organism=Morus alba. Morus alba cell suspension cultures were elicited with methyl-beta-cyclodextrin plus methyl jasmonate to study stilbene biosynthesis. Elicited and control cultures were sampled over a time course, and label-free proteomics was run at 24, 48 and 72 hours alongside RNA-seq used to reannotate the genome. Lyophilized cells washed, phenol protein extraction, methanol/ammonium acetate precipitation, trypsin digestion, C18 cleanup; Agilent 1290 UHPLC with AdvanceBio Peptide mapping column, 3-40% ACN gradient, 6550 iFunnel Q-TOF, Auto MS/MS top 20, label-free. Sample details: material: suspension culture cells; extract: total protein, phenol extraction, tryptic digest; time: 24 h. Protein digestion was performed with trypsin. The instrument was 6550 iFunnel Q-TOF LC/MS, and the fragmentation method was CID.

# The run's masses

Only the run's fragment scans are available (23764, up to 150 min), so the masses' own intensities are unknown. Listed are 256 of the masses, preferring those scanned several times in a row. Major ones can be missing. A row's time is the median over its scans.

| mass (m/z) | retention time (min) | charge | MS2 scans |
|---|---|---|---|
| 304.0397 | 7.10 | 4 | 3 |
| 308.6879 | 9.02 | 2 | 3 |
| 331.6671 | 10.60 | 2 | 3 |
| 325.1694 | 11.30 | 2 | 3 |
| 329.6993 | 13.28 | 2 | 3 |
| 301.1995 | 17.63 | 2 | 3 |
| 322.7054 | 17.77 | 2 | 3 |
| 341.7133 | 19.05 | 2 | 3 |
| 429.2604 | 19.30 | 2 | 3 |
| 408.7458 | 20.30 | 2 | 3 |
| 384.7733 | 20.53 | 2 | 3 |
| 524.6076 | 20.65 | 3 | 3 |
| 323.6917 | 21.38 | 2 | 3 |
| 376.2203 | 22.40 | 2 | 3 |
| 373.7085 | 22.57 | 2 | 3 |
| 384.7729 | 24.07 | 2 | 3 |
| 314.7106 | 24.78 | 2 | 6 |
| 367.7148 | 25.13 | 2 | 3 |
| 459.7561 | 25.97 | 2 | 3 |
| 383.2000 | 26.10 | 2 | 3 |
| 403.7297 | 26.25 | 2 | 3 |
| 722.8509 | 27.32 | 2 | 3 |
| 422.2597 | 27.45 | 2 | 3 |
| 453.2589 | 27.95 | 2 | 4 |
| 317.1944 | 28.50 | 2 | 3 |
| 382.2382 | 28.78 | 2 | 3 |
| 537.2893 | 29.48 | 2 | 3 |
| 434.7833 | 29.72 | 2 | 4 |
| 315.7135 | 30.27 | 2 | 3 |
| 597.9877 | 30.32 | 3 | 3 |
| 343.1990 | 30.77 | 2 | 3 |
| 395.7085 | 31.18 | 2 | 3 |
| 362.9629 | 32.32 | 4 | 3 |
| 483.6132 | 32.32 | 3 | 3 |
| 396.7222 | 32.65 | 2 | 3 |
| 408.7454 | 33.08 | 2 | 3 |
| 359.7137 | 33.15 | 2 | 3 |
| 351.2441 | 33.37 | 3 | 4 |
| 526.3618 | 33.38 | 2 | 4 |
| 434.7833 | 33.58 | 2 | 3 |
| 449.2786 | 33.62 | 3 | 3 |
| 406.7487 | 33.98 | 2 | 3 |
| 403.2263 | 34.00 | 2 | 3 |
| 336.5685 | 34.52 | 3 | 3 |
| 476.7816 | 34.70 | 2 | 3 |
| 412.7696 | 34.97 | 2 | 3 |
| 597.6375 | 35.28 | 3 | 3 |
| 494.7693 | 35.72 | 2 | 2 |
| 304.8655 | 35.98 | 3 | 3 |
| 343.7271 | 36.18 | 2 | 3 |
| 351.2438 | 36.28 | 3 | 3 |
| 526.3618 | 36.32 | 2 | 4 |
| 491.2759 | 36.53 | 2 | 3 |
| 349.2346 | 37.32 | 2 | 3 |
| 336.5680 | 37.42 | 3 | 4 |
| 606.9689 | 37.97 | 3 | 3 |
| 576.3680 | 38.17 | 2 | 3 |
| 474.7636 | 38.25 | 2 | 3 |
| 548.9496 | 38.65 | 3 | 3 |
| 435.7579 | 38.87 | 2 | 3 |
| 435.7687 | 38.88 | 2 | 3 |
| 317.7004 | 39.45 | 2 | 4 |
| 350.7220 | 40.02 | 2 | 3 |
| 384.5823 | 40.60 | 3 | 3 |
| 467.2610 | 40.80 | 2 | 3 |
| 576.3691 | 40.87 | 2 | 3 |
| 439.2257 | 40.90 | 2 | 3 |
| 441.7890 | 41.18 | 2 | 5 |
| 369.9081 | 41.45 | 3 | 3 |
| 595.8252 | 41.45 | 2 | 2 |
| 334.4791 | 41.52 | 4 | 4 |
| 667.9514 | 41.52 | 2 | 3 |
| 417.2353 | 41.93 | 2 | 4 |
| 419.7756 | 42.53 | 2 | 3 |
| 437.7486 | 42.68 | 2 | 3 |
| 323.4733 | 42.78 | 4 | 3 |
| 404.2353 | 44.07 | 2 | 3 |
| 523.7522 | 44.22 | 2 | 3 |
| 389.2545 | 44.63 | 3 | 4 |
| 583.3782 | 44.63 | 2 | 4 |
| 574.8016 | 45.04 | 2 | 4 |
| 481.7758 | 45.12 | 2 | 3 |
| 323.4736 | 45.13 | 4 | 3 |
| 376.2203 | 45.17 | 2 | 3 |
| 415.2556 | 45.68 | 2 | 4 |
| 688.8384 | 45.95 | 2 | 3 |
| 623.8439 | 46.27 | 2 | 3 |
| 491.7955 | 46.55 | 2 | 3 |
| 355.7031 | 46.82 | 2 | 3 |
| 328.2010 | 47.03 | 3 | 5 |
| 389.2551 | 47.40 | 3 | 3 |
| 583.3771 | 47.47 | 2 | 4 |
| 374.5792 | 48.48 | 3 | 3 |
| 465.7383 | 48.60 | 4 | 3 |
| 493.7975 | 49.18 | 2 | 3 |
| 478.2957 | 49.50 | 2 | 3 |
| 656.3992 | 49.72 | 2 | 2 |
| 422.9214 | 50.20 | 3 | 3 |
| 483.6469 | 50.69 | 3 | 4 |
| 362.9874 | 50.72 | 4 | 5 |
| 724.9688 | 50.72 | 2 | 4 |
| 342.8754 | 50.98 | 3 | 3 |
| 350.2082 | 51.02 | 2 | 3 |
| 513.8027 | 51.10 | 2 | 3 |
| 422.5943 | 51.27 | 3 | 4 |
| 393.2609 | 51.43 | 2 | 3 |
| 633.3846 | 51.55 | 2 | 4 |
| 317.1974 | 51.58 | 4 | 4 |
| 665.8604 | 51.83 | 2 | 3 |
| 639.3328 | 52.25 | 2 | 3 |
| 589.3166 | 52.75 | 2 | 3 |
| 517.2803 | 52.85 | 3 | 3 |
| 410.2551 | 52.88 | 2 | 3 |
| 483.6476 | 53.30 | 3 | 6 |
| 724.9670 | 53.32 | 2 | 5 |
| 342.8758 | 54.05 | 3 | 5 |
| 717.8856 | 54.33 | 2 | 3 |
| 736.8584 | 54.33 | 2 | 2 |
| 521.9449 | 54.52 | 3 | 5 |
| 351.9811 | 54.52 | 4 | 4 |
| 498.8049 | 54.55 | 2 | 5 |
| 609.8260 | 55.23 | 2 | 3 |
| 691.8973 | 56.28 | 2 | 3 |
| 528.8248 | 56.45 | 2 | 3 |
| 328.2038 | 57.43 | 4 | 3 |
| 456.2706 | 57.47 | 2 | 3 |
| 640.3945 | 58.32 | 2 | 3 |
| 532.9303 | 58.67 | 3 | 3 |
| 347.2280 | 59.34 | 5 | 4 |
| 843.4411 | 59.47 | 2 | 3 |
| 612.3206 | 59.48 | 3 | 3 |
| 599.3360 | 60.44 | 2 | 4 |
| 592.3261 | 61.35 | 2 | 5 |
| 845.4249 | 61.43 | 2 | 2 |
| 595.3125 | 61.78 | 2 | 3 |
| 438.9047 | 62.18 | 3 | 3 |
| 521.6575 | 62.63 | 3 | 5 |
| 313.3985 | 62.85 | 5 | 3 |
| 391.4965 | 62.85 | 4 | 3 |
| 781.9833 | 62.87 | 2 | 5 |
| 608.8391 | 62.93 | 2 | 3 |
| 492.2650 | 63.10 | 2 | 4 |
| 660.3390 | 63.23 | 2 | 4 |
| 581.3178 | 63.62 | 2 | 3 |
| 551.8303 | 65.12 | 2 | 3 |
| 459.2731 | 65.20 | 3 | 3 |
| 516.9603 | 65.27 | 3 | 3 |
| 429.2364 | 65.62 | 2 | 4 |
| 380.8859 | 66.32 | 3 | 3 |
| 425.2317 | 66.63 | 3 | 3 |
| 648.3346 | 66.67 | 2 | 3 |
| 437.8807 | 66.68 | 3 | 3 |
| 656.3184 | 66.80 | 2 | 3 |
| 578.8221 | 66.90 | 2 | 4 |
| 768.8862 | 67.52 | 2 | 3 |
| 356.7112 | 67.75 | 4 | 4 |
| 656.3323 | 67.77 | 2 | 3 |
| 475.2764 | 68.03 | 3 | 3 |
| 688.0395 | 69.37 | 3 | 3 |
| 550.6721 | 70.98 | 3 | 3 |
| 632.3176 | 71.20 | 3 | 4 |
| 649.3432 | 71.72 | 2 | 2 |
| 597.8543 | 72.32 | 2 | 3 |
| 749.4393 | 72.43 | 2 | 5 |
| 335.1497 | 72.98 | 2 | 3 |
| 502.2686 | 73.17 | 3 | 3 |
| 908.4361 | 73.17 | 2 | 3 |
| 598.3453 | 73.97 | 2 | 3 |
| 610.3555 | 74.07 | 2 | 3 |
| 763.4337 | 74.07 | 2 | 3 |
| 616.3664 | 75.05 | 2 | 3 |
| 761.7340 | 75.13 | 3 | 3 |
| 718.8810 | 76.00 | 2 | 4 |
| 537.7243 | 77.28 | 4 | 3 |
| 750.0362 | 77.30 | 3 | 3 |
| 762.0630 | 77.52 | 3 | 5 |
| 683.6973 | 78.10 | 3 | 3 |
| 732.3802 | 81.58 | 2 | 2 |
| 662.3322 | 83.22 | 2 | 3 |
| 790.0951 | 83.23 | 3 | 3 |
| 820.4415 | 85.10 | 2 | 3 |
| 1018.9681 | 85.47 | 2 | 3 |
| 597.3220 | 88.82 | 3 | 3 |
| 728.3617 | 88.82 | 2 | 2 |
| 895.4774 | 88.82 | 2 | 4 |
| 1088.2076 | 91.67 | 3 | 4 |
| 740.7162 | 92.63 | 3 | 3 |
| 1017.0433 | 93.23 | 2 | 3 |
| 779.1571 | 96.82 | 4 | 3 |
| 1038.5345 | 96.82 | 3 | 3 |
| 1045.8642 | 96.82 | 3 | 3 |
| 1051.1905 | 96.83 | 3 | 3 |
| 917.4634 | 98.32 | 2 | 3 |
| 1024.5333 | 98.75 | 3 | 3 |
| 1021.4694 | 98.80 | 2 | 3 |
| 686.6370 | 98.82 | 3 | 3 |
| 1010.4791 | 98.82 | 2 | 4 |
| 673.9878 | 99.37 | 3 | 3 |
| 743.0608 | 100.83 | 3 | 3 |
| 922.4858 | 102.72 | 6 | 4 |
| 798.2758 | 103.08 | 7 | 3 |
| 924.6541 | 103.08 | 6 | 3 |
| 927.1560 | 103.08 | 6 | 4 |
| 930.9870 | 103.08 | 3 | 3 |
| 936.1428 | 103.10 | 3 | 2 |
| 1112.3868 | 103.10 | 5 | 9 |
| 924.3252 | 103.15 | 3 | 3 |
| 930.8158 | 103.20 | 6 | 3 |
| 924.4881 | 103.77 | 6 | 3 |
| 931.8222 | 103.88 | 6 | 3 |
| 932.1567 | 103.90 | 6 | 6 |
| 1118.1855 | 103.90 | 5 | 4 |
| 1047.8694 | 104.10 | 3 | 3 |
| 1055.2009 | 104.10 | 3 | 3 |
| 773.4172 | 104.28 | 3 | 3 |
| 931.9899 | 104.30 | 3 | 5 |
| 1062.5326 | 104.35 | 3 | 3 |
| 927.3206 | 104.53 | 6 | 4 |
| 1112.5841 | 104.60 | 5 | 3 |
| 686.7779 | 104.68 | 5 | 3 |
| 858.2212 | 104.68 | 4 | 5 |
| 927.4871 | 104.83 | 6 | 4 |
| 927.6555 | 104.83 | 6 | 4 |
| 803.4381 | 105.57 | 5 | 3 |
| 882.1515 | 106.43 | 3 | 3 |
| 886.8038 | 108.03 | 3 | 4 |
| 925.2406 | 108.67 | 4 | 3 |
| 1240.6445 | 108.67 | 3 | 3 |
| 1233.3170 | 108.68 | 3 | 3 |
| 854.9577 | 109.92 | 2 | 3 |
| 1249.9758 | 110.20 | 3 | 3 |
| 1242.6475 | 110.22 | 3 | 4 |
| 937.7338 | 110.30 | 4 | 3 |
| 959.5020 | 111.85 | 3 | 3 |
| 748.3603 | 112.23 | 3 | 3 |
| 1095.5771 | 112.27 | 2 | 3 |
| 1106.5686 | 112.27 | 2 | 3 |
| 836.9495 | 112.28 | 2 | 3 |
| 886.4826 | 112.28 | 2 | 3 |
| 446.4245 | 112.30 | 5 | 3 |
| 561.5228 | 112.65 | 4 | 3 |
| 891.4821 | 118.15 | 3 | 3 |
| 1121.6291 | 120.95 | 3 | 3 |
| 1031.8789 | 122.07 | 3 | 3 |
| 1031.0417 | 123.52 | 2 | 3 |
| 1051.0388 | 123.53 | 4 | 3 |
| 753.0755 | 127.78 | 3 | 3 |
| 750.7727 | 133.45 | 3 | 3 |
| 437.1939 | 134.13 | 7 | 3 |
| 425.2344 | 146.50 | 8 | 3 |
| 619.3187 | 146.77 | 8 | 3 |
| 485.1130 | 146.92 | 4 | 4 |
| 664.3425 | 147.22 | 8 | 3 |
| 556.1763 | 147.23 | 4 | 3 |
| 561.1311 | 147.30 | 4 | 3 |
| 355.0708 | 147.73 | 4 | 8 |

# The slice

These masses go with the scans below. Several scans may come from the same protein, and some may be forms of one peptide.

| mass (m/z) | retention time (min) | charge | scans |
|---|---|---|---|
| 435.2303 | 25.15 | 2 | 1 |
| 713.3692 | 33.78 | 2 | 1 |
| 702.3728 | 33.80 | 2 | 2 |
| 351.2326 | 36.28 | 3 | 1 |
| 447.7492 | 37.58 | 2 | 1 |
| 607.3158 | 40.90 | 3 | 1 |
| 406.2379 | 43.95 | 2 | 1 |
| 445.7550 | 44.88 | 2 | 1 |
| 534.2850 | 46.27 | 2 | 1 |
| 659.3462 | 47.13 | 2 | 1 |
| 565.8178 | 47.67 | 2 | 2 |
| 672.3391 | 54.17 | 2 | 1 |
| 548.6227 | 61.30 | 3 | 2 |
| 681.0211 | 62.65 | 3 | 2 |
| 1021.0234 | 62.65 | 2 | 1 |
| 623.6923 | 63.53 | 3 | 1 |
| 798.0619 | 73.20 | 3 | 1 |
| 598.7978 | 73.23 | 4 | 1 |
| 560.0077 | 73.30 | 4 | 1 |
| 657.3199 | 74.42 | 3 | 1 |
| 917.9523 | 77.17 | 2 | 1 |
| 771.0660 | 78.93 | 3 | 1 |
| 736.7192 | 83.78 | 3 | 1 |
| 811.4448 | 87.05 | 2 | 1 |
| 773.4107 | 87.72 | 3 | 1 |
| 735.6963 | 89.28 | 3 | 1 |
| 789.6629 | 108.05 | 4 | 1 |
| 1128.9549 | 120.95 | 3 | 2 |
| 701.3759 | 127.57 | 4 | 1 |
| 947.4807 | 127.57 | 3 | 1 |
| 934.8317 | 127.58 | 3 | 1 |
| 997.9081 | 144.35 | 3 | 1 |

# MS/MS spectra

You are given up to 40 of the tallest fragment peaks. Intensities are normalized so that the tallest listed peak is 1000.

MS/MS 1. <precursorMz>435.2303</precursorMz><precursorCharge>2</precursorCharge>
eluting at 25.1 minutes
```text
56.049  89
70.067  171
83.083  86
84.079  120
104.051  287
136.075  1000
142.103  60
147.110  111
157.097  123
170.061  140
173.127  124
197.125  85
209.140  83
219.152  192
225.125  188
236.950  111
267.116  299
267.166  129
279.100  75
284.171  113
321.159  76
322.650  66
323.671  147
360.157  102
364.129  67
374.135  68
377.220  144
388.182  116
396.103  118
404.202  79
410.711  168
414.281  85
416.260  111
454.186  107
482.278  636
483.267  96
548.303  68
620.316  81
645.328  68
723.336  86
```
Matched peaks:
imm P 70.067
imm K-NH3 84.079
imm Y 136.075
y1 147.110
a2 197.125
b2 225.125
y2 284.171
b3 388.182
y4 482.278
y5 645.328
b6 723.336
Best hit: [Gln->pyro-Glu]-QLYPTHK
Confidence: fairly high, 90%
Source protein: Inositol-1-monophosphatase (L484_004271, W9RJH3, Morus notabilis)

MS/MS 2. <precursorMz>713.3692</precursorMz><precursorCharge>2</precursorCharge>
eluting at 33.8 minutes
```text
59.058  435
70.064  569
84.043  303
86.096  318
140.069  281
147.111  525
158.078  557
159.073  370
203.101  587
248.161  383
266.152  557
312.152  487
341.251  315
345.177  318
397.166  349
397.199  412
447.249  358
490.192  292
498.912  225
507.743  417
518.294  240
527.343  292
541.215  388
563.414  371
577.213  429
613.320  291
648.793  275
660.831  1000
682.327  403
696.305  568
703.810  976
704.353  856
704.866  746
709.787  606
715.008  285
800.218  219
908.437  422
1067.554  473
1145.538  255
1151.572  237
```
Matched peaks:
imm E-H2O 84.043
y1 147.111
y2 248.161
y4 447.249
y5 518.294
y12^2+ 613.320
prec-H2O^2+ 704.353
b9 908.437
y10 1067.554
y11-NH3 1151.572
Best hit: EAGTTVEVVAAQTK plus a sodium ion in place of a proton (+21.982 Da), site not determined
Confidence: low, 40%
Source protein: Triosephosphate isomerase, cytosolic (L484_010743, W9S728, Morus notabilis), if the peptide is right

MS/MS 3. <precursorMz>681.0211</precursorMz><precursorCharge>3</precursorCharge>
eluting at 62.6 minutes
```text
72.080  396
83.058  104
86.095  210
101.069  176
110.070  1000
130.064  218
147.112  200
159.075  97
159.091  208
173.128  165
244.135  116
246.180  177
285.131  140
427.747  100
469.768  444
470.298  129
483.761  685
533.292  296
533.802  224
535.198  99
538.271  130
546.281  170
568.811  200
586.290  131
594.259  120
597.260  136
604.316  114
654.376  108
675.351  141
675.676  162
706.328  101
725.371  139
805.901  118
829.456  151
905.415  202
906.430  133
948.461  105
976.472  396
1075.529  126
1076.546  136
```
Matched peaks:
imm V 72.080
imm L/I 86.095
imm H 110.070
y1 147.112
imm W 159.091
a2 173.128
y2 246.180
internal FH 285.131
b4 470.298
b8^2+ 483.761
b9^2+ 533.292
y9^2+ 538.271
b10^2+ 568.811
prec-NH3^3+ 675.351
y5 706.328
b13^2+ 725.371
b7 829.456
y7 905.415
y8 976.472
y9 1075.529
Best hit: SLLRPDFHVAAQNC[Carbamidomethyl]WVK
Confidence: high, 99%
Source protein: Triosephosphate isomerase, cytosolic (L484_010743, W9S728, Morus notabilis)

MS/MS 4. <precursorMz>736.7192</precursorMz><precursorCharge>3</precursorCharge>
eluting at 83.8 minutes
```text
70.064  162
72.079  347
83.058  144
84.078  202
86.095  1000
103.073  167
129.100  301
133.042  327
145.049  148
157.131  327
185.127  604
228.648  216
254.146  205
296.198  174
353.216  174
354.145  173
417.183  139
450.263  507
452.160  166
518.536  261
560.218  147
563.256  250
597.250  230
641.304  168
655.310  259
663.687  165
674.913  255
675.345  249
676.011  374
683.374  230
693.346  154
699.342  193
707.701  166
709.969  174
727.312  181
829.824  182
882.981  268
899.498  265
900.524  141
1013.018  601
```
Matched peaks:
imm P 70.064
imm V 72.079
imm L/I 86.095
y1-H2O 129.100
imm C(cam) 133.042
a2 157.131
b2 185.127
internal PVV 296.198
y9^2+ 450.263
b11^2+ 655.310
y18^3+ 675.345
y13^2+ 683.374
b6-NH3 727.312
y16^2+ 882.981
Best hit: LAC[Carbamidomethyl]VNWVSHLEPVVAEGLSK
Confidence: low, 60%
Source protein: Glycoside hydrolase family 5 domain-containing protein (L484_027655, W9RKI9, Morus notabilis), if the peptide is right

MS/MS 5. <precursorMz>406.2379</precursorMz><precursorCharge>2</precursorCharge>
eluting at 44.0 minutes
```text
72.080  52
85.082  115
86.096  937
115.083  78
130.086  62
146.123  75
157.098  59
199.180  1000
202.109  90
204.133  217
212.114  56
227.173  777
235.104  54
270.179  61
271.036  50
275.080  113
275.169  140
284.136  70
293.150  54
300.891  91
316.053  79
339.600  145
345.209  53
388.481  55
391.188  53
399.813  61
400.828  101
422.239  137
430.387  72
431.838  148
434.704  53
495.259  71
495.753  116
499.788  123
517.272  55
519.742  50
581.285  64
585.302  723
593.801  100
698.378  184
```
Matched peaks:
imm L/I 86.096
y1-NH3 130.086
a2 199.180
y2 204.133
b2 227.173
y3 275.169
y5^2+ 293.150
y4 422.239
internal IYFA 495.259
y5 585.302
y6 698.378
Best hit: LIYFAGK
Confidence: medium, 80%
Source protein: Uncharacterized protein ywbO (L484_018167, W9R9J5, Morus notabilis), if the peptide is right

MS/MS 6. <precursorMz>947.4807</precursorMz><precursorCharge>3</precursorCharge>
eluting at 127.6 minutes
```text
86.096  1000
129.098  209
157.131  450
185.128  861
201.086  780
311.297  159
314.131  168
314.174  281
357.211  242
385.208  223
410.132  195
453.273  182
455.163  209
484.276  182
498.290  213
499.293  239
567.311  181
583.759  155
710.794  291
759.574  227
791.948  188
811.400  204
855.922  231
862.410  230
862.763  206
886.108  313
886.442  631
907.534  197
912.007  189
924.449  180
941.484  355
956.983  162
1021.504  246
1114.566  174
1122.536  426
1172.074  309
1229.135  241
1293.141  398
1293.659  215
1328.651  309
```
Matched peaks:
imm L/I 86.096
b2 201.086
b3 314.174
a4 357.211
b4 385.208
b5 498.290
b6-H2O 567.311
prec-H2O^3+ 941.484
y18^2+ 1021.504
y21^2+ 1172.074
Best hit: EAIALSVDHKPDREDEYARIEAAGGK
Confidence: very low, 35%

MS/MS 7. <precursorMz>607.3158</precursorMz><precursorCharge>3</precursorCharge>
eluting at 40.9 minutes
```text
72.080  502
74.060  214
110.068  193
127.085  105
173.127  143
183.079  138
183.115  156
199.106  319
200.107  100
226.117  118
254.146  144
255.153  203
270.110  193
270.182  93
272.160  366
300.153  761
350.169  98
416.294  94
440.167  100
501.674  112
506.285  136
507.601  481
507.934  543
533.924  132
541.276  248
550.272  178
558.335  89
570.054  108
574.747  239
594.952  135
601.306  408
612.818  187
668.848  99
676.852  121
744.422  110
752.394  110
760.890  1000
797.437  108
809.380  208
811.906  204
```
Matched peaks:
imm V 72.080
y1^2+ 74.060
b2 199.106
a3 272.160
b3 300.153
y3 416.294
y14^3+ 541.276
prec-H2O^3+ 601.306
y10^2+ 612.818
y11^2+ 676.852
y13-NH3^2+ 752.394
y13^2+ 760.890
y6 797.437
Best hit: [Formyl]-VATPAQAQEVHDELRK
Confidence: very low, 35%
Source protein: Triosephosphate isomerase, cytosolic (L484_010743, W9S728, Morus notabilis), if the peptide is right

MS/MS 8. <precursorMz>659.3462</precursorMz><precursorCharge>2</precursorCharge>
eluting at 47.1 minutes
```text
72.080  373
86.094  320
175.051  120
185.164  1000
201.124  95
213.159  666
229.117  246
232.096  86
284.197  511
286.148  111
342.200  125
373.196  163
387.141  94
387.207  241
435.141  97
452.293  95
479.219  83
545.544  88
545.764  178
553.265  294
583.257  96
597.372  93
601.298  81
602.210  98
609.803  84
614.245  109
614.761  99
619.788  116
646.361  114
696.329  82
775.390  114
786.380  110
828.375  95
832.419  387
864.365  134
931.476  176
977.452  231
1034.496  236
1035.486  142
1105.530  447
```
Matched peaks:
imm V 72.080
imm L/I 86.094
a2 185.164
b2 213.159
b3 284.197
y2-NH3 286.148
b4 387.207
y10^2+ 553.265
y11-NH3^2+ 601.298
y11^2+ 609.803
y5 646.361
y6 775.390
y7 832.419
y8 931.476
y9 1034.496
y10 1105.530
Best hit: VIACVGETLEQR
Confidence: high, 99%
Source protein: Triosephosphate isomerase, cytosolic (L484_010743, W9S728, Morus notabilis)

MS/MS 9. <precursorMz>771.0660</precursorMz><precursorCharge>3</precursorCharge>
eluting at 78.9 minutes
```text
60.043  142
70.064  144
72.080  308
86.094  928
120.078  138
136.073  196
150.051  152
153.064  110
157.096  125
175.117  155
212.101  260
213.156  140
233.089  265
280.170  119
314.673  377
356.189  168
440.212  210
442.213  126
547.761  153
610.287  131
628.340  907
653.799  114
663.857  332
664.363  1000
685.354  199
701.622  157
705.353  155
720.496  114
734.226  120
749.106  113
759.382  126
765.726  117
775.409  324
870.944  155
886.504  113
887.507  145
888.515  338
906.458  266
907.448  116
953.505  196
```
Matched peaks:
imm S 60.043
imm P 70.064
imm V 72.080
imm L/I 86.094
y1 175.117
y6^2+ 314.673
y10^2+ 547.761
y6 628.340
y7 775.409
y8 906.458
Best hit: KDLYGNIVLSGGSTMFPGIADR
Confidence: low, 60%
Source protein: Actin-7 (L484_007901, W9REV6, Morus notabilis), if the peptide is right

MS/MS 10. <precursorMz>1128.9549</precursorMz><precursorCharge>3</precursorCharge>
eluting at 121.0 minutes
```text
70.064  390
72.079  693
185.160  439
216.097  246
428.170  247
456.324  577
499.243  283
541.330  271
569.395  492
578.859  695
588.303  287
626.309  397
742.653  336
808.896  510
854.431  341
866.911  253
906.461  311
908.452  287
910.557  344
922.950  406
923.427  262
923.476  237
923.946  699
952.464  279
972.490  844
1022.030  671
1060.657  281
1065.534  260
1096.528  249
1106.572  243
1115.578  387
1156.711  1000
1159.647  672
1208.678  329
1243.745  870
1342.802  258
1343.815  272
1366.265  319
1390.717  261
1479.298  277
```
Matched peaks:
imm P 70.064
imm V 72.079
y4 456.324
b5 541.330
y5 569.395
y10^2+ 578.859
b9-NH3 952.464
y10 1156.711
y22^2+ 1208.678
y11 1243.745
y12 1342.802
y12 iso1 1343.815
y27^2+ 1479.298
Best hit: IVNTLNEGQVPSQDVVEVVVSPPFVFLPLVK plus a sodium ion in place of a proton (+21.982 Da), site not determined
Confidence: low, 40%
Source protein: Triosephosphate isomerase, cytosolic (L484_010743, W9S728, Morus notabilis), if the peptide is right

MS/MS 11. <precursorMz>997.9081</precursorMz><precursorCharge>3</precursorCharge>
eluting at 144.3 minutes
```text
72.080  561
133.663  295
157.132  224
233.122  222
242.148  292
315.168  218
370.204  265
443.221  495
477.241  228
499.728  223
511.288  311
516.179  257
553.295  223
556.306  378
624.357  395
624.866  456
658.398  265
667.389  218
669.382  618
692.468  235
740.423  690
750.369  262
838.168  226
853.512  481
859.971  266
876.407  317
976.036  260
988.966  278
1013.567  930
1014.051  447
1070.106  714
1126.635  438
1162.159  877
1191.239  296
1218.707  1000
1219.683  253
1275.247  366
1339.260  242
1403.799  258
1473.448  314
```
Matched peaks:
imm V 72.080
internal QL 242.148
b4 315.168
internal GAQL 370.204
b5 443.221
b6 556.306
b7 669.382
b8 740.423
y7 750.369
b9 853.512
y19^2+ 1013.567
y20^2+ 1070.106
y21^2+ 1126.635
y22^2+ 1162.159
y23^2+ 1218.707
y24^2+ 1275.247
y25^2+ 1339.260
Best hit: VSGAQLLAILPLALVHTLGNLFTNMSLGK
Confidence: fairly high, 90%
Source protein: Phosphoenolpyruvate/phosphate translocator 1 (L484_003466, W9QZB8, Morus notabilis)

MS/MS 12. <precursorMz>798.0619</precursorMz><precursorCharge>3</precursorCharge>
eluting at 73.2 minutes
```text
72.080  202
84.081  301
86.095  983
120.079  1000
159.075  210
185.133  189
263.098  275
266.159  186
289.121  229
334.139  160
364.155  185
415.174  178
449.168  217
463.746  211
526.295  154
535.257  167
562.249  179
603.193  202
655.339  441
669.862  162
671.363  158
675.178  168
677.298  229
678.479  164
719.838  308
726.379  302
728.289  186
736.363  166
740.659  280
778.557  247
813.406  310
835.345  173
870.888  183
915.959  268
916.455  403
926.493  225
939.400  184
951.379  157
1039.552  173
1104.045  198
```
Matched peaks:
imm V 72.080
imm K-NH3 84.081
imm L/I 86.095
imm F 120.079
a2 159.075
y2-H2O 266.159
b3 334.139
b4 449.168
y8^2+ 463.746
y4 526.295
b5 562.249
y5 655.339
y12^2+ 669.862
b12^2+ 677.298
y6 726.379
y7 813.406
y16^2+ 915.959
y16^2+ iso1 916.455
y8 926.493
b8 939.400
Best hit: DAFDLYDVDKNGLISAEELHK
Confidence: high, 99%
Source protein: Putative calcium-binding protein CML27 (L484_017382, W9R519, Morus notabilis)

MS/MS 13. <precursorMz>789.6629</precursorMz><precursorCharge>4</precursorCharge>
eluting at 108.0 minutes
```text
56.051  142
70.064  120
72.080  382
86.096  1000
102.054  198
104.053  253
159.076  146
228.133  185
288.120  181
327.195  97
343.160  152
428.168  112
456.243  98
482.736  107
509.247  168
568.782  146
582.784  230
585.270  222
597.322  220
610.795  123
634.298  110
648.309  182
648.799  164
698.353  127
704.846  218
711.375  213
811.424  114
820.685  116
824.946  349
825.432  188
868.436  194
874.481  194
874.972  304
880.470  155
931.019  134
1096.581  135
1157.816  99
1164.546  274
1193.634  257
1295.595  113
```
Matched peaks:
imm P 70.064
imm V 72.080
imm L/I 86.096
imm E 102.054
imm M 104.053
internal TG 159.076
internal NL 228.133
internal TGE 288.120
internal NLD 343.160
internal NLDI 456.243
b10^2+ 482.736
b11-H2O^2+ 509.247
b12^2+ 582.784
y5 585.270
y10^2+ 597.322
b13^2+ 648.309
y6 698.353
b14^2+ 704.846
y12^2+ 711.375
y7 811.424
y14^2+ 824.946
y15^2+ 874.481
y16^2+ 931.019
y9 1096.581
b12 1164.546
y10 1193.634
b13 1295.595
Best hit: KGGAYTGEISAEMLVNLDIPWVIIGHSER
Confidence: fairly high, 90%
Source protein: Triosephosphate isomerase, cytosolic (L484_010743, W9S728, Morus notabilis)

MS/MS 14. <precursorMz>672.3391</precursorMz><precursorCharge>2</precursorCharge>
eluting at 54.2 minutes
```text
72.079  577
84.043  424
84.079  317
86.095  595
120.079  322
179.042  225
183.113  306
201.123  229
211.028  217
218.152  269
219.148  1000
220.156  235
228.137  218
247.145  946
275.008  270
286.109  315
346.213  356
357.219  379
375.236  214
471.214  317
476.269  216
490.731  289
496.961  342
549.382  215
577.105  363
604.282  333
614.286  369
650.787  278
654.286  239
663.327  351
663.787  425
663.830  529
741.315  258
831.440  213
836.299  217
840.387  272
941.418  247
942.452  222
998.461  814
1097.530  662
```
Matched peaks:
imm V 72.079
imm F 120.079
y2-NH3 201.123
y2 218.152
a2 219.148
b2 247.145
b3 346.213
y9-H2O^2+ 490.731
y11-NH3^2+ 614.286
y5 654.286
prec-H2O^2+ 663.327
prec-NH3^2+ 663.830
y6 741.315
y7 840.387
y9 998.461
y10 1097.530
Best hit: VFVGTVSEFC[Carbamidomethyl]AK
Confidence: high, 99%
Source protein: Universal stress protein A-like protein (L484_020517, W9S0L1, Morus notabilis)

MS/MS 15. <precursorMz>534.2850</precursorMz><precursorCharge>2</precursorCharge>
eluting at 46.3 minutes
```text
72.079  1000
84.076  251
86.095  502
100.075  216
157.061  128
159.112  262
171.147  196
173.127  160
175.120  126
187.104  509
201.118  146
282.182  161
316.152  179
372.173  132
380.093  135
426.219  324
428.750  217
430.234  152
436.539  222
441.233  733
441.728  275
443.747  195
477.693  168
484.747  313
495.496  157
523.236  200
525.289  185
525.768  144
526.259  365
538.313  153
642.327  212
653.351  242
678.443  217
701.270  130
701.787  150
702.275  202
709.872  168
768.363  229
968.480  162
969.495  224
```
Matched peaks:
imm V 72.079
imm L/I 86.095
a2 159.112
y1 175.120
b3-H2O 282.182
y3 426.219
y7^2+ 441.233
y8^2+ 484.747
y4-NH3 523.236
prec-NH3^2+ 525.768
y5 653.351
y6 768.363
y8 968.480
Best hit: VSLDLNHNR
Confidence: high, 99%
Source protein: Polygalacturonase inhibitor (L484_028058, W9SID6, Morus notabilis)

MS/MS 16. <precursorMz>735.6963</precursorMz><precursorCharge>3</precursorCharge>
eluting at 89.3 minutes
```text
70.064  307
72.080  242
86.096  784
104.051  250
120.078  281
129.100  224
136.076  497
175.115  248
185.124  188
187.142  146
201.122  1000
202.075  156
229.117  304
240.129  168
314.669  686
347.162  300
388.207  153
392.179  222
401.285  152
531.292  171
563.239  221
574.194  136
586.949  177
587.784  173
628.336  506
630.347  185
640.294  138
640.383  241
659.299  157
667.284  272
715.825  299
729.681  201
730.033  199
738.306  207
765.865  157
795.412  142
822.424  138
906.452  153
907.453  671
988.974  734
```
Matched peaks: no ion series assigned
Best hit: unassigned

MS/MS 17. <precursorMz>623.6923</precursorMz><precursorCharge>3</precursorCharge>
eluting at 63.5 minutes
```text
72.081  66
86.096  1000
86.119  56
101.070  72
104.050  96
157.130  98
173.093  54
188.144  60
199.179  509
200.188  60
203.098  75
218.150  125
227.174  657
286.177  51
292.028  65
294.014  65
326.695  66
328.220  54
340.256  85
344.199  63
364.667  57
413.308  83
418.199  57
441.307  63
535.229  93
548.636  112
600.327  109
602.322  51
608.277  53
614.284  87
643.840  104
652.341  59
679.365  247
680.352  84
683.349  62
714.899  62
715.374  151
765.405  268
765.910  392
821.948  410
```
Matched peaks:
imm V 72.081
imm L/I 86.096
imm Q 101.070
internal TA 173.093
a2 199.179
y2 218.150
b2 227.174
internal ITA 286.177
internal LIT 328.220
b3 340.256
b4 441.307
y12^2+ 600.327
y13^2+ 643.840
y14^2+ 679.365
y16^2+ 765.405
y16^2+ iso1 765.910
y17^2+ 821.948
Best hit: ILITAASGGVGHYAVQLAK
Confidence: fairly high, 90%
Source protein: Putative quinone-oxidoreductase-like protein (L484_015814, W9RLQ1, Morus notabilis)

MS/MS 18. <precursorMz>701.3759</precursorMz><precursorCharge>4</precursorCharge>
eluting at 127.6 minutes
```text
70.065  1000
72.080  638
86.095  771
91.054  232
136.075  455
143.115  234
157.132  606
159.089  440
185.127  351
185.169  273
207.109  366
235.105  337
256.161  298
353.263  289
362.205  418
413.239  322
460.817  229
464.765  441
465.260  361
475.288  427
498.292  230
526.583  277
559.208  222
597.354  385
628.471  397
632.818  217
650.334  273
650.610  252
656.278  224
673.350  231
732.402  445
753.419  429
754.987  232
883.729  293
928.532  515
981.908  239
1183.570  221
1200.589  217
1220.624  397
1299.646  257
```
Matched peaks:
imm P 70.065
imm V 72.080
imm L/I 86.095
imm Y 136.075
a2 157.132
imm W 159.089
b2 185.127
internal AY 235.105
b3 256.161
y4 362.205
internal AELV 413.239
y9^2+ 464.765
y5 475.288
b5 498.292
b6 597.354
y7 732.402
y9 928.532
b11-NH3 1183.570
b11 1200.589
y11 1220.624
b12 1299.646
Best hit: AIAELVSDWTNVVLAYEPVWAIGTGK
Confidence: fairly high, 90%
Source protein: Triosephosphate isomerase, cytosolic (L484_010743, W9S728, Morus notabilis)

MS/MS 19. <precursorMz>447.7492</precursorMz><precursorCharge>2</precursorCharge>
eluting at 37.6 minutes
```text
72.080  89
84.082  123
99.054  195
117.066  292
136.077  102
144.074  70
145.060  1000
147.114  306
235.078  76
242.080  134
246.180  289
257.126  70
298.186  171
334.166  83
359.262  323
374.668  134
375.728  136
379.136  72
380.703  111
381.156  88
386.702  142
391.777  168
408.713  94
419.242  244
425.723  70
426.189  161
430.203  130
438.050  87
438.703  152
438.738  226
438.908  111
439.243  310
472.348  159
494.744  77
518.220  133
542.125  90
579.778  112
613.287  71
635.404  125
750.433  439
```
Matched peaks:
imm V 72.080
a2 117.066
imm Y 136.077
b2 145.060
y1 147.114
b3-H2O 242.080
y2 246.180
y3 359.262
y6^2+ 375.728
y7^2+ 419.242
prec-H2O^2+ 438.738
prec-NH3^2+ 439.243
y4 472.348
b5-H2O 518.220
y5 635.404
y6 750.433
Best hit: GSDYIIVK
Confidence: high, 99%
Source protein: Xylem cysteine proteinase 1 (L484_013732, W9QLF0, Morus notabilis)

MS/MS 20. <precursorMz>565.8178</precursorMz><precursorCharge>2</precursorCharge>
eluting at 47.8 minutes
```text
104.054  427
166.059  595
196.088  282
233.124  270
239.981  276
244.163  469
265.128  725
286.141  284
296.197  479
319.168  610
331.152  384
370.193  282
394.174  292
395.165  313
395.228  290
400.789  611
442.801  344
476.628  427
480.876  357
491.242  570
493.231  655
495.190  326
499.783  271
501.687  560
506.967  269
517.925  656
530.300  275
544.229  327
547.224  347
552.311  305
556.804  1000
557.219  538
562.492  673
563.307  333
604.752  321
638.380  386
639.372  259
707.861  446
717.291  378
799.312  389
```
Matched peaks:
b1 166.059
y2 244.163
b2 265.128
b3 394.174
internal PVPT 395.228
b4 493.231
prec-H2O^2+ 556.804
y6 638.380
Best hit: [Formyl]-HVEVPVPTPK
Confidence: fairly high, 85%
Source protein: a variant or close relative of Putative quinone-oxidoreductase-like protein (L484_015814, W9RLQ1, Morus notabilis)

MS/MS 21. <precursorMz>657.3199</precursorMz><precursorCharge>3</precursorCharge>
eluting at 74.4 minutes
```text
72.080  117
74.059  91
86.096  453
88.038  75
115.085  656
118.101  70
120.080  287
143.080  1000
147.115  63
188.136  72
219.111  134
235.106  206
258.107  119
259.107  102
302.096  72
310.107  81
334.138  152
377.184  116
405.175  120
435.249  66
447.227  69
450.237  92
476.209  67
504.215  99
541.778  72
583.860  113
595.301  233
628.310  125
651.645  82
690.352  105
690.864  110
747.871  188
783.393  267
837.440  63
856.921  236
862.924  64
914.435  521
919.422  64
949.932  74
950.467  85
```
Matched peaks:
imm L/I 86.096
imm D 88.038
a2 115.085
imm F 120.080
b2 143.080
internal FA 219.111
b3 258.107
internal DGE 302.096
internal ADF 334.138
a4 377.184
b4 405.175
b5 476.209
y4 595.301
prec-NH3^3+ 651.645
y11^2+ 690.352
y12^2+ 747.871
y13^2+ 783.393
y6 837.440
y14^2+ 856.921
y15^2+ 914.435
y16^2+ 949.932
Best hit: AADFADGELKDELFC[Carbamidomethyl]IR
Confidence: high, 99%
Source protein: Ran-binding protein 1-b-like protein (L484_007590, W9RUR3, Morus notabilis)

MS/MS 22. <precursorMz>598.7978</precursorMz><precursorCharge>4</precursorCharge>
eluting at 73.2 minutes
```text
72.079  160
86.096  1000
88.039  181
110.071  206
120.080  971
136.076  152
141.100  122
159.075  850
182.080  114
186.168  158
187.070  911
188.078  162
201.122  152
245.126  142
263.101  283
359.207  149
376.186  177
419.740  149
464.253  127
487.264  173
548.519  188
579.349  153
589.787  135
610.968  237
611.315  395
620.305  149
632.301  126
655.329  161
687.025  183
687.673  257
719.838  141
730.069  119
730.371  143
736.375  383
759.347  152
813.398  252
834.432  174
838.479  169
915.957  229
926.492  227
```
The same neutral mass as scan 12, in a different charge state and at about the same time. Shared peaks include that scan's y5, y7, y8 and y16^2+.
Matched peaks:
imm V 72.079
imm L/I 86.096
a1 88.039
imm H 110.071
imm F 120.080
imm Y 136.076
a2 159.075
b2 187.070
internal IS 201.122
internal FD 263.101
internal FDL 376.186
y16^3+ 610.968
y5 655.329
y18^3+ 687.025
y7 813.398
y15^2+ 834.432
y16^2+ 915.957
y8 926.492
Best hit: DAFDLYDVDKNGLISAEELHK
Confidence: fairly high, 90%
Source protein: Putative calcium-binding protein CML27 (L484_017382, W9R519, Morus notabilis)

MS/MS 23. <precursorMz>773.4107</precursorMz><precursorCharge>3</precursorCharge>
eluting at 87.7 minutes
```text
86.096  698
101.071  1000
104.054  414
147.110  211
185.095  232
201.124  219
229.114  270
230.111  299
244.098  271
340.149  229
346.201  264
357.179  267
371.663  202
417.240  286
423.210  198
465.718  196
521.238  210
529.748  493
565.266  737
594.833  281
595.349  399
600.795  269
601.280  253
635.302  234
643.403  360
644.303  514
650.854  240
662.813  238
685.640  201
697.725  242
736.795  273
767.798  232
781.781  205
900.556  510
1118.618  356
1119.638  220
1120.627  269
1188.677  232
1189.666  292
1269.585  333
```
Matched peaks:
imm L/I 86.096
imm Q 101.071
imm M 104.054
y1 147.110
b2 185.095
y2-NH3 201.124
internal AAS 230.111
y4 346.201
y5 417.240
y7 643.403
y10 900.556
y12 1118.618
y13 1189.666
b13-H2O 1269.585
Best hit: SPVNTTC[Carbamidomethyl]LGQAASMGSLLLAAGAK
Confidence: fairly high, 90%
Source protein: ATP-dependent Clp protease proteolytic subunit (L484_018097, W9QVJ2, Morus notabilis)

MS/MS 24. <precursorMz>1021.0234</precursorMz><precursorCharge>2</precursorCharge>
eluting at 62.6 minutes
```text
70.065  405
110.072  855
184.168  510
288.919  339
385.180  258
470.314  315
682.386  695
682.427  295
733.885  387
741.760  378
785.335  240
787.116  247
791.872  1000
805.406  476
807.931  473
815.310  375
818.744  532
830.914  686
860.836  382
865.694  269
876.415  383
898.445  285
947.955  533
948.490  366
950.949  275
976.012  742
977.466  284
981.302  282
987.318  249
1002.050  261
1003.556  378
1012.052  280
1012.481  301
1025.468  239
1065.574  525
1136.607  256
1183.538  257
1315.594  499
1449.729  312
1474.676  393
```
Matched peaks:
imm P 70.065
imm H 110.072
internal AAQN 385.180
b4 470.314
b6 682.386
b14^2+ 805.406
b15^2+ 898.445
b16^2+ 947.955
b8-H2O 948.490
b9 1065.574
b10 1136.607
b13 1449.729
y12 1474.676
Best hit: SLLRPDFHVAAQNC[Carbamidomethyl]WVK
Confidence: high, 99%
Source protein: Triosephosphate isomerase, cytosolic (L484_010743, W9S728, Morus notabilis)

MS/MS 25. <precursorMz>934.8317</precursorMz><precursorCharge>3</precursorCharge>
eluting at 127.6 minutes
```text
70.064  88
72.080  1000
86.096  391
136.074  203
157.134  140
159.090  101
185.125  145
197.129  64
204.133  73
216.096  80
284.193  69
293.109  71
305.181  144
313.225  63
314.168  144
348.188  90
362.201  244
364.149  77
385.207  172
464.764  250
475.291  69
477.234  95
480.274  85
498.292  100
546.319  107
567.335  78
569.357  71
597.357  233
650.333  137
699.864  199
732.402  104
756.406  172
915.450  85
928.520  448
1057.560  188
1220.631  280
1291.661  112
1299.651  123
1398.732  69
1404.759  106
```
Same neutral mass as scan 18, at another charge and at about the same time. The peaks in common include that scan's b6, b12, y4, y5, y7, y9, y9^2+ and y11.
Matched peaks:
imm P 70.064
imm V 72.080
imm L/I 86.096
imm Y 136.074
a2 157.134
imm W 159.090
b2 185.125
internal PV 197.129
y2 204.133
internal TN 216.096
internal VLA 284.193
internal YE 293.109
y3 305.181
internal IAE 314.168
internal LAY 348.188
y4 362.201
internal AYE 364.149
b4 385.207
y9^2+ 464.764
y5 475.291
internal LAYE 477.234
b5-H2O 480.274
b5 498.292
y6 546.319
b6 597.357
y7 732.402
y9 928.520
y10 1057.560
y11 1220.631
y12 1291.661
b12 1299.651
b13 1398.732
y13 1404.759
Best hit: AIAELVSDWTNVVLAYEPVWAIGTGK
Confidence: high, 99%
Source protein: Triosephosphate isomerase, cytosolic (L484_010743, W9S728, Morus notabilis)

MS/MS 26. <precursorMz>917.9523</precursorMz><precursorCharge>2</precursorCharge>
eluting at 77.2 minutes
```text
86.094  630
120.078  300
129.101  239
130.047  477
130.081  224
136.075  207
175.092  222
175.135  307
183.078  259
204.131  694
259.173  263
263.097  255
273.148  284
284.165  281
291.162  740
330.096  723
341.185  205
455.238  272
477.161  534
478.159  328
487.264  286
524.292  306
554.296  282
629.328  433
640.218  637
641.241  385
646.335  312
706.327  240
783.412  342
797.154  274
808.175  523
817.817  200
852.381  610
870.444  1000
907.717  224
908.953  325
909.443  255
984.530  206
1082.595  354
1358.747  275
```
Matched peaks:
imm L/I 86.094
imm F 120.078
y1-H2O 129.101
imm Y 136.075
y2 204.131
y3 291.162
b3 330.096
b4 477.161
y6-NH3 629.328
b5 640.218
y7 783.412
b7 852.381
y8 870.444
prec-H2O^2+ 908.953
prec-NH3^2+ 909.443
y10 1082.595
y12 1358.747
Best hit: [Formyl]-GEDFYLVLSHNQLSGK
Confidence: fairly high, 90%
Source protein: Polygalacturonase inhibitor (L484_028058, W9SID6, Morus notabilis)

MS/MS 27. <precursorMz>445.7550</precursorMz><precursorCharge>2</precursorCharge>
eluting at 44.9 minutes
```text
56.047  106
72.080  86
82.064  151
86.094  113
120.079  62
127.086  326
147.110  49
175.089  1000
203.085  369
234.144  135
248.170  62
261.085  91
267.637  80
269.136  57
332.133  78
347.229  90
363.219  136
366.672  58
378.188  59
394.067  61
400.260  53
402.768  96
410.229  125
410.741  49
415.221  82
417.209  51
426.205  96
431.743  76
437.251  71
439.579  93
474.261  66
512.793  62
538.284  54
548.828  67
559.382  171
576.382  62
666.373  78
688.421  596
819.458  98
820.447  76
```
Matched peaks:
imm L/I 86.094
y1 147.110
a2 175.089
b2 203.085
y2 234.144
y3 347.229
y6 688.421
Best hit: MALS[Formyl]LLSK
Confidence: fairly high, 85%
Source protein: Xylem cysteine proteinase 1 (L484_013732, W9QLF0, Morus notabilis)

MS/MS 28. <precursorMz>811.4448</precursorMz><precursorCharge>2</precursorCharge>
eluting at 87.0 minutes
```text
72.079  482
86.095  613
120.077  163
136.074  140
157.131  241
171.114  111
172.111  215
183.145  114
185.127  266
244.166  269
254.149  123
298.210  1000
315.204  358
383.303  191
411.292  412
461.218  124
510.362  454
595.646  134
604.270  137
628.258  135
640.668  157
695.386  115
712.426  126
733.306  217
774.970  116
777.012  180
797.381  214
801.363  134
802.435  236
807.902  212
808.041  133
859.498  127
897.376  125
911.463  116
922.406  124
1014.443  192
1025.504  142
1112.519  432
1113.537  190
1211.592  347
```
Matched peaks:
imm V 72.079
imm L/I 86.095
imm Y 136.074
a2 157.131
b2 185.127
y2 244.166
b3 298.210
y3 315.204
a4 383.303
b4 411.292
b5 510.362
b7 712.426
prec-H2O^2+ 802.435
y9 1025.504
y10 1112.519
y11 1211.592
Best hit: AILLVSDVFGYEAPK
Confidence: high, 99%
Source protein: Dienelactone hydrolase domain-containing protein (L484_010041, W9RU07, Morus notabilis)

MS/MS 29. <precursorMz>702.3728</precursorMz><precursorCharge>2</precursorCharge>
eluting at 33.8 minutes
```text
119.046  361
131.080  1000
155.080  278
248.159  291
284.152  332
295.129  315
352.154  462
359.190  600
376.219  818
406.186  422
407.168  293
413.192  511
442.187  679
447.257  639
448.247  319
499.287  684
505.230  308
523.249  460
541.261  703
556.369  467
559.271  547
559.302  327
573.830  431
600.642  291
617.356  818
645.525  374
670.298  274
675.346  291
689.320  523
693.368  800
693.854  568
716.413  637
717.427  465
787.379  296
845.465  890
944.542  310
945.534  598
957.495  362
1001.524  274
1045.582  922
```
Matched peaks:
y2 248.159
y3-NH3 359.190
y3 376.219
b5-H2O 442.187
y4 447.257
b6-H2O 541.261
b6 559.271
y11^2+ 573.830
y6 617.356
b7-H2O 670.298
prec-H2O^2+ 693.368
prec-NH3^2+ 693.854
b8 787.379
y8 845.465
y9 944.542
b10 957.495
y10 1045.582
Best hit: EAGTTVEVVAAQTK
Confidence: high, 99%
Source protein: Triosephosphate isomerase, cytosolic (L484_010743, W9S728, Morus notabilis)

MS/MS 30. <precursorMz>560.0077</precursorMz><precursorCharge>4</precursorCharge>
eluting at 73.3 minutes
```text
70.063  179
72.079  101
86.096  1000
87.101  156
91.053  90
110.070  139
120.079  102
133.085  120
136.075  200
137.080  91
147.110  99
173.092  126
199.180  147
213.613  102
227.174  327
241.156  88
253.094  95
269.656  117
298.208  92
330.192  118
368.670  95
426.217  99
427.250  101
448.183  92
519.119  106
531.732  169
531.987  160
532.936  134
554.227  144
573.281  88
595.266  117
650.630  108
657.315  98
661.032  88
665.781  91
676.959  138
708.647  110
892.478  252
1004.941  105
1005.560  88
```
Matched peaks: no ion series assigned
Best hit: unassigned

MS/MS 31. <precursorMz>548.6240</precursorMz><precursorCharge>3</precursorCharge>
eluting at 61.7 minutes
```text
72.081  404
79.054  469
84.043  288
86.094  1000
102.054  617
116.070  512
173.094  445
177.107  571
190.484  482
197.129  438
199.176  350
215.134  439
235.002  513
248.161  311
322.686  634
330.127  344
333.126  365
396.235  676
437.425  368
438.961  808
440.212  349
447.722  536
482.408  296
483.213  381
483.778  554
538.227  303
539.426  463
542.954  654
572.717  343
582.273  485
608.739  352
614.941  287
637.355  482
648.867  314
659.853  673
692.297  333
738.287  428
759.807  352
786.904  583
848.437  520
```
Matched peaks:
imm E-H2O 84.043
imm L/I 86.094
imm E 102.054
y2-NH3^2+ 116.070
a2 173.094
y2 248.161
b3 330.127
b8^2+ 447.722
b5 538.227
prec-NH3^3+ 542.954
y5 637.355
y11-H2O^2+ 648.867
y13^2+ 786.904
Best hit: AEEAHKDLLEIFTK
Confidence: fairly high, 90%
Source protein: Dienelactone hydrolase domain-containing protein (L484_010045, W9SA73, Morus notabilis)

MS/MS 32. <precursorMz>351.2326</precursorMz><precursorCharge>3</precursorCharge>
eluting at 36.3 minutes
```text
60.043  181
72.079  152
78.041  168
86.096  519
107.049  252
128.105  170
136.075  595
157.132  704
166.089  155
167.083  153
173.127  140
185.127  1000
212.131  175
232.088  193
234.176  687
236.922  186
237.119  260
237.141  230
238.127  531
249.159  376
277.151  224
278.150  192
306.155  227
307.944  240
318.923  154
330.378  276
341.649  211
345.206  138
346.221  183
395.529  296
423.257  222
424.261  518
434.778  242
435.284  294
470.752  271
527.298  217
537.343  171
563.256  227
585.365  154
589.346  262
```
Matched peaks: no ion series assigned
Best hit: none found

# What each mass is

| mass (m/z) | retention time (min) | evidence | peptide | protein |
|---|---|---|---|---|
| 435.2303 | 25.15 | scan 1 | [Gln->pyro-Glu]-QLYPTHK | Inositol-1-monophosphatase (W9RJH3) |
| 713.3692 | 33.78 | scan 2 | EAGTTVEVVAAQTK and a sodium ion in place of a proton (+21.982 Da), position not fixed by the fragments (only a guess) | Triosephosphate isomerase, cytosolic (W9S728), if the peptide is right |
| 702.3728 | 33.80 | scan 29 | EAGTTVEVVAAQTK | Triosephosphate isomerase, cytosolic (W9S728) |
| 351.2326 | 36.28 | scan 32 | no label | - |
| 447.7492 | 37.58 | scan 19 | GSDYIIVK | Xylem cysteine proteinase 1 (W9QLF0) |
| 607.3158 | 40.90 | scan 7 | [Formyl]-VATPAQAQEVHDELRK (only a guess) | Triosephosphate isomerase, cytosolic (W9S728), if the peptide is right |
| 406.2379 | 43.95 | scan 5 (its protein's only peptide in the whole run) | LIYFAGK (uncertain) | Uncharacterized protein ywbO (W9R9J5), if the peptide is right (rests on one peptide) |
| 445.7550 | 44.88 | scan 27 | MALS[Formyl]LLSK | Xylem cysteine proteinase 1 (W9QLF0) |
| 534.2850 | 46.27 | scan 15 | VSLDLNHNR | Polygalacturonase inhibitor (W9SID6) |
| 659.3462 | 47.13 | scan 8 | VIACVGETLEQR | Triosephosphate isomerase, cytosolic (W9S728) |
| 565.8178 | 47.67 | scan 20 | [Formyl]-HVEVPVPTPK | a variant or close relative of Putative quinone-oxidoreductase-like protein (W9RLQ1) |
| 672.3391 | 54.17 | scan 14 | VFVGTVSEFC[Carbamidomethyl]AK | Universal stress protein A-like protein (W9S0L1) |
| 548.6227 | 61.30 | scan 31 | AEEAHKDLLEIFTK | Dienelactone hydrolase domain-containing protein (W9SA73) |
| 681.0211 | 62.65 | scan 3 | SLLRPDFHVAAQNC[Carbamidomethyl]WVK | Triosephosphate isomerase, cytosolic (W9S728) |
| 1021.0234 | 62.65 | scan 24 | SLLRPDFHVAAQNC[Carbamidomethyl]WVK | Triosephosphate isomerase, cytosolic (W9S728) |
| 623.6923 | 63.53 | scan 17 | ILITAASGGVGHYAVQLAK | Putative quinone-oxidoreductase-like protein (W9RLQ1) |
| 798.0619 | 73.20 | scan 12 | DAFDLYDVDKNGLISAEELHK | Putative calcium-binding protein CML27 (W9R519) |
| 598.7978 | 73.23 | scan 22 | DAFDLYDVDKNGLISAEELHK | Putative calcium-binding protein CML27 (W9R519) |
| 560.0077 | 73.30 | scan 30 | no label | - |
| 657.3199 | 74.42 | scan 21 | AADFADGELKDELFC[Carbamidomethyl]IR | Ran-binding protein 1-b-like protein (W9RUR3) |
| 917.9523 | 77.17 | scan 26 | [Formyl]-GEDFYLVLSHNQLSGK | Polygalacturonase inhibitor (W9SID6) |
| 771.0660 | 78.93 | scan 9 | KDLYGNIVLSGGSTMFPGIADR (uncertain) | Actin-7 (W9REV6), if the peptide is right |
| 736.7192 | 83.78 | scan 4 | LAC[Carbamidomethyl]VNWVSHLEPVVAEGLSK (uncertain) | Glycoside hydrolase family 5 domain-containing protein (W9RKI9), if the peptide is right |
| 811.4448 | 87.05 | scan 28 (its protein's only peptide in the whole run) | AILLVSDVFGYEAPK | Dienelactone hydrolase domain-containing protein (W9RU07) (rests on one peptide) |
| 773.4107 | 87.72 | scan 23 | SPVNTTC[Carbamidomethyl]LGQAASMGSLLLAAGAK | ATP-dependent Clp protease proteolytic subunit (W9QVJ2) |
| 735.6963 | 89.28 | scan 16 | no label | - |
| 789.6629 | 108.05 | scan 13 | KGGAYTGEISAEMLVNLDIPWVIIGHSER | Triosephosphate isomerase, cytosolic (W9S728) |
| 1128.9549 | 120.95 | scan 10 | IVNTLNEGQVPSQDVVEVVVSPPFVFLPLVK with a sodium ion in place of a proton (+21.982 Da) (unlocalised) (only a guess) | Triosephosphate isomerase, cytosolic (W9S728), if the peptide is right |
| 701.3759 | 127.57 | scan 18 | AIAELVSDWTNVVLAYEPVWAIGTGK | Triosephosphate isomerase, cytosolic (W9S728) |
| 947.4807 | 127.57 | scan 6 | EAIALSVDHKPDREDEYARIEAAGGK (only a guess) | - |
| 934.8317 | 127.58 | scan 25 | AIAELVSDWTNVVLAYEPVWAIGTGK | Triosephosphate isomerase, cytosolic (W9S728) |
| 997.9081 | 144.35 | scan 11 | VSGAQLLAILPLALVHTLGNLFTNMSLGK | Phosphoenolpyruvate/phosphate translocator 1 (W9QZB8) |

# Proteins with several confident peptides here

- Scans 3, 8, 13, 18, 24, 25 and 29: 5 peptides of Triosephosphate isomerase, cytosolic (L484_010743, W9S728, Morus notabilis). These scans cover residues 54-99 and 124-175 of its 254 residues. Scans 2, 7 and 10 may belong here too.
- Scans 15 and 26: 2 peptides of Polygalacturonase inhibitor (L484_028058, W9SID6, Morus notabilis). These scans cover residues 194-209 and 267-275 of its 333 residues.
- Scans 17 and 20: 2 peptides of Putative quinone-oxidoreductase-like protein (L484_015814, W9RLQ1, Morus notabilis) or of its close relatives.
- Scans 19 and 27: 2 peptides of Xylem cysteine proteinase 1 (L484_013732, W9QLF0, Morus notabilis). These scans cover residues 1-8 and 309-316 of its 355 residues.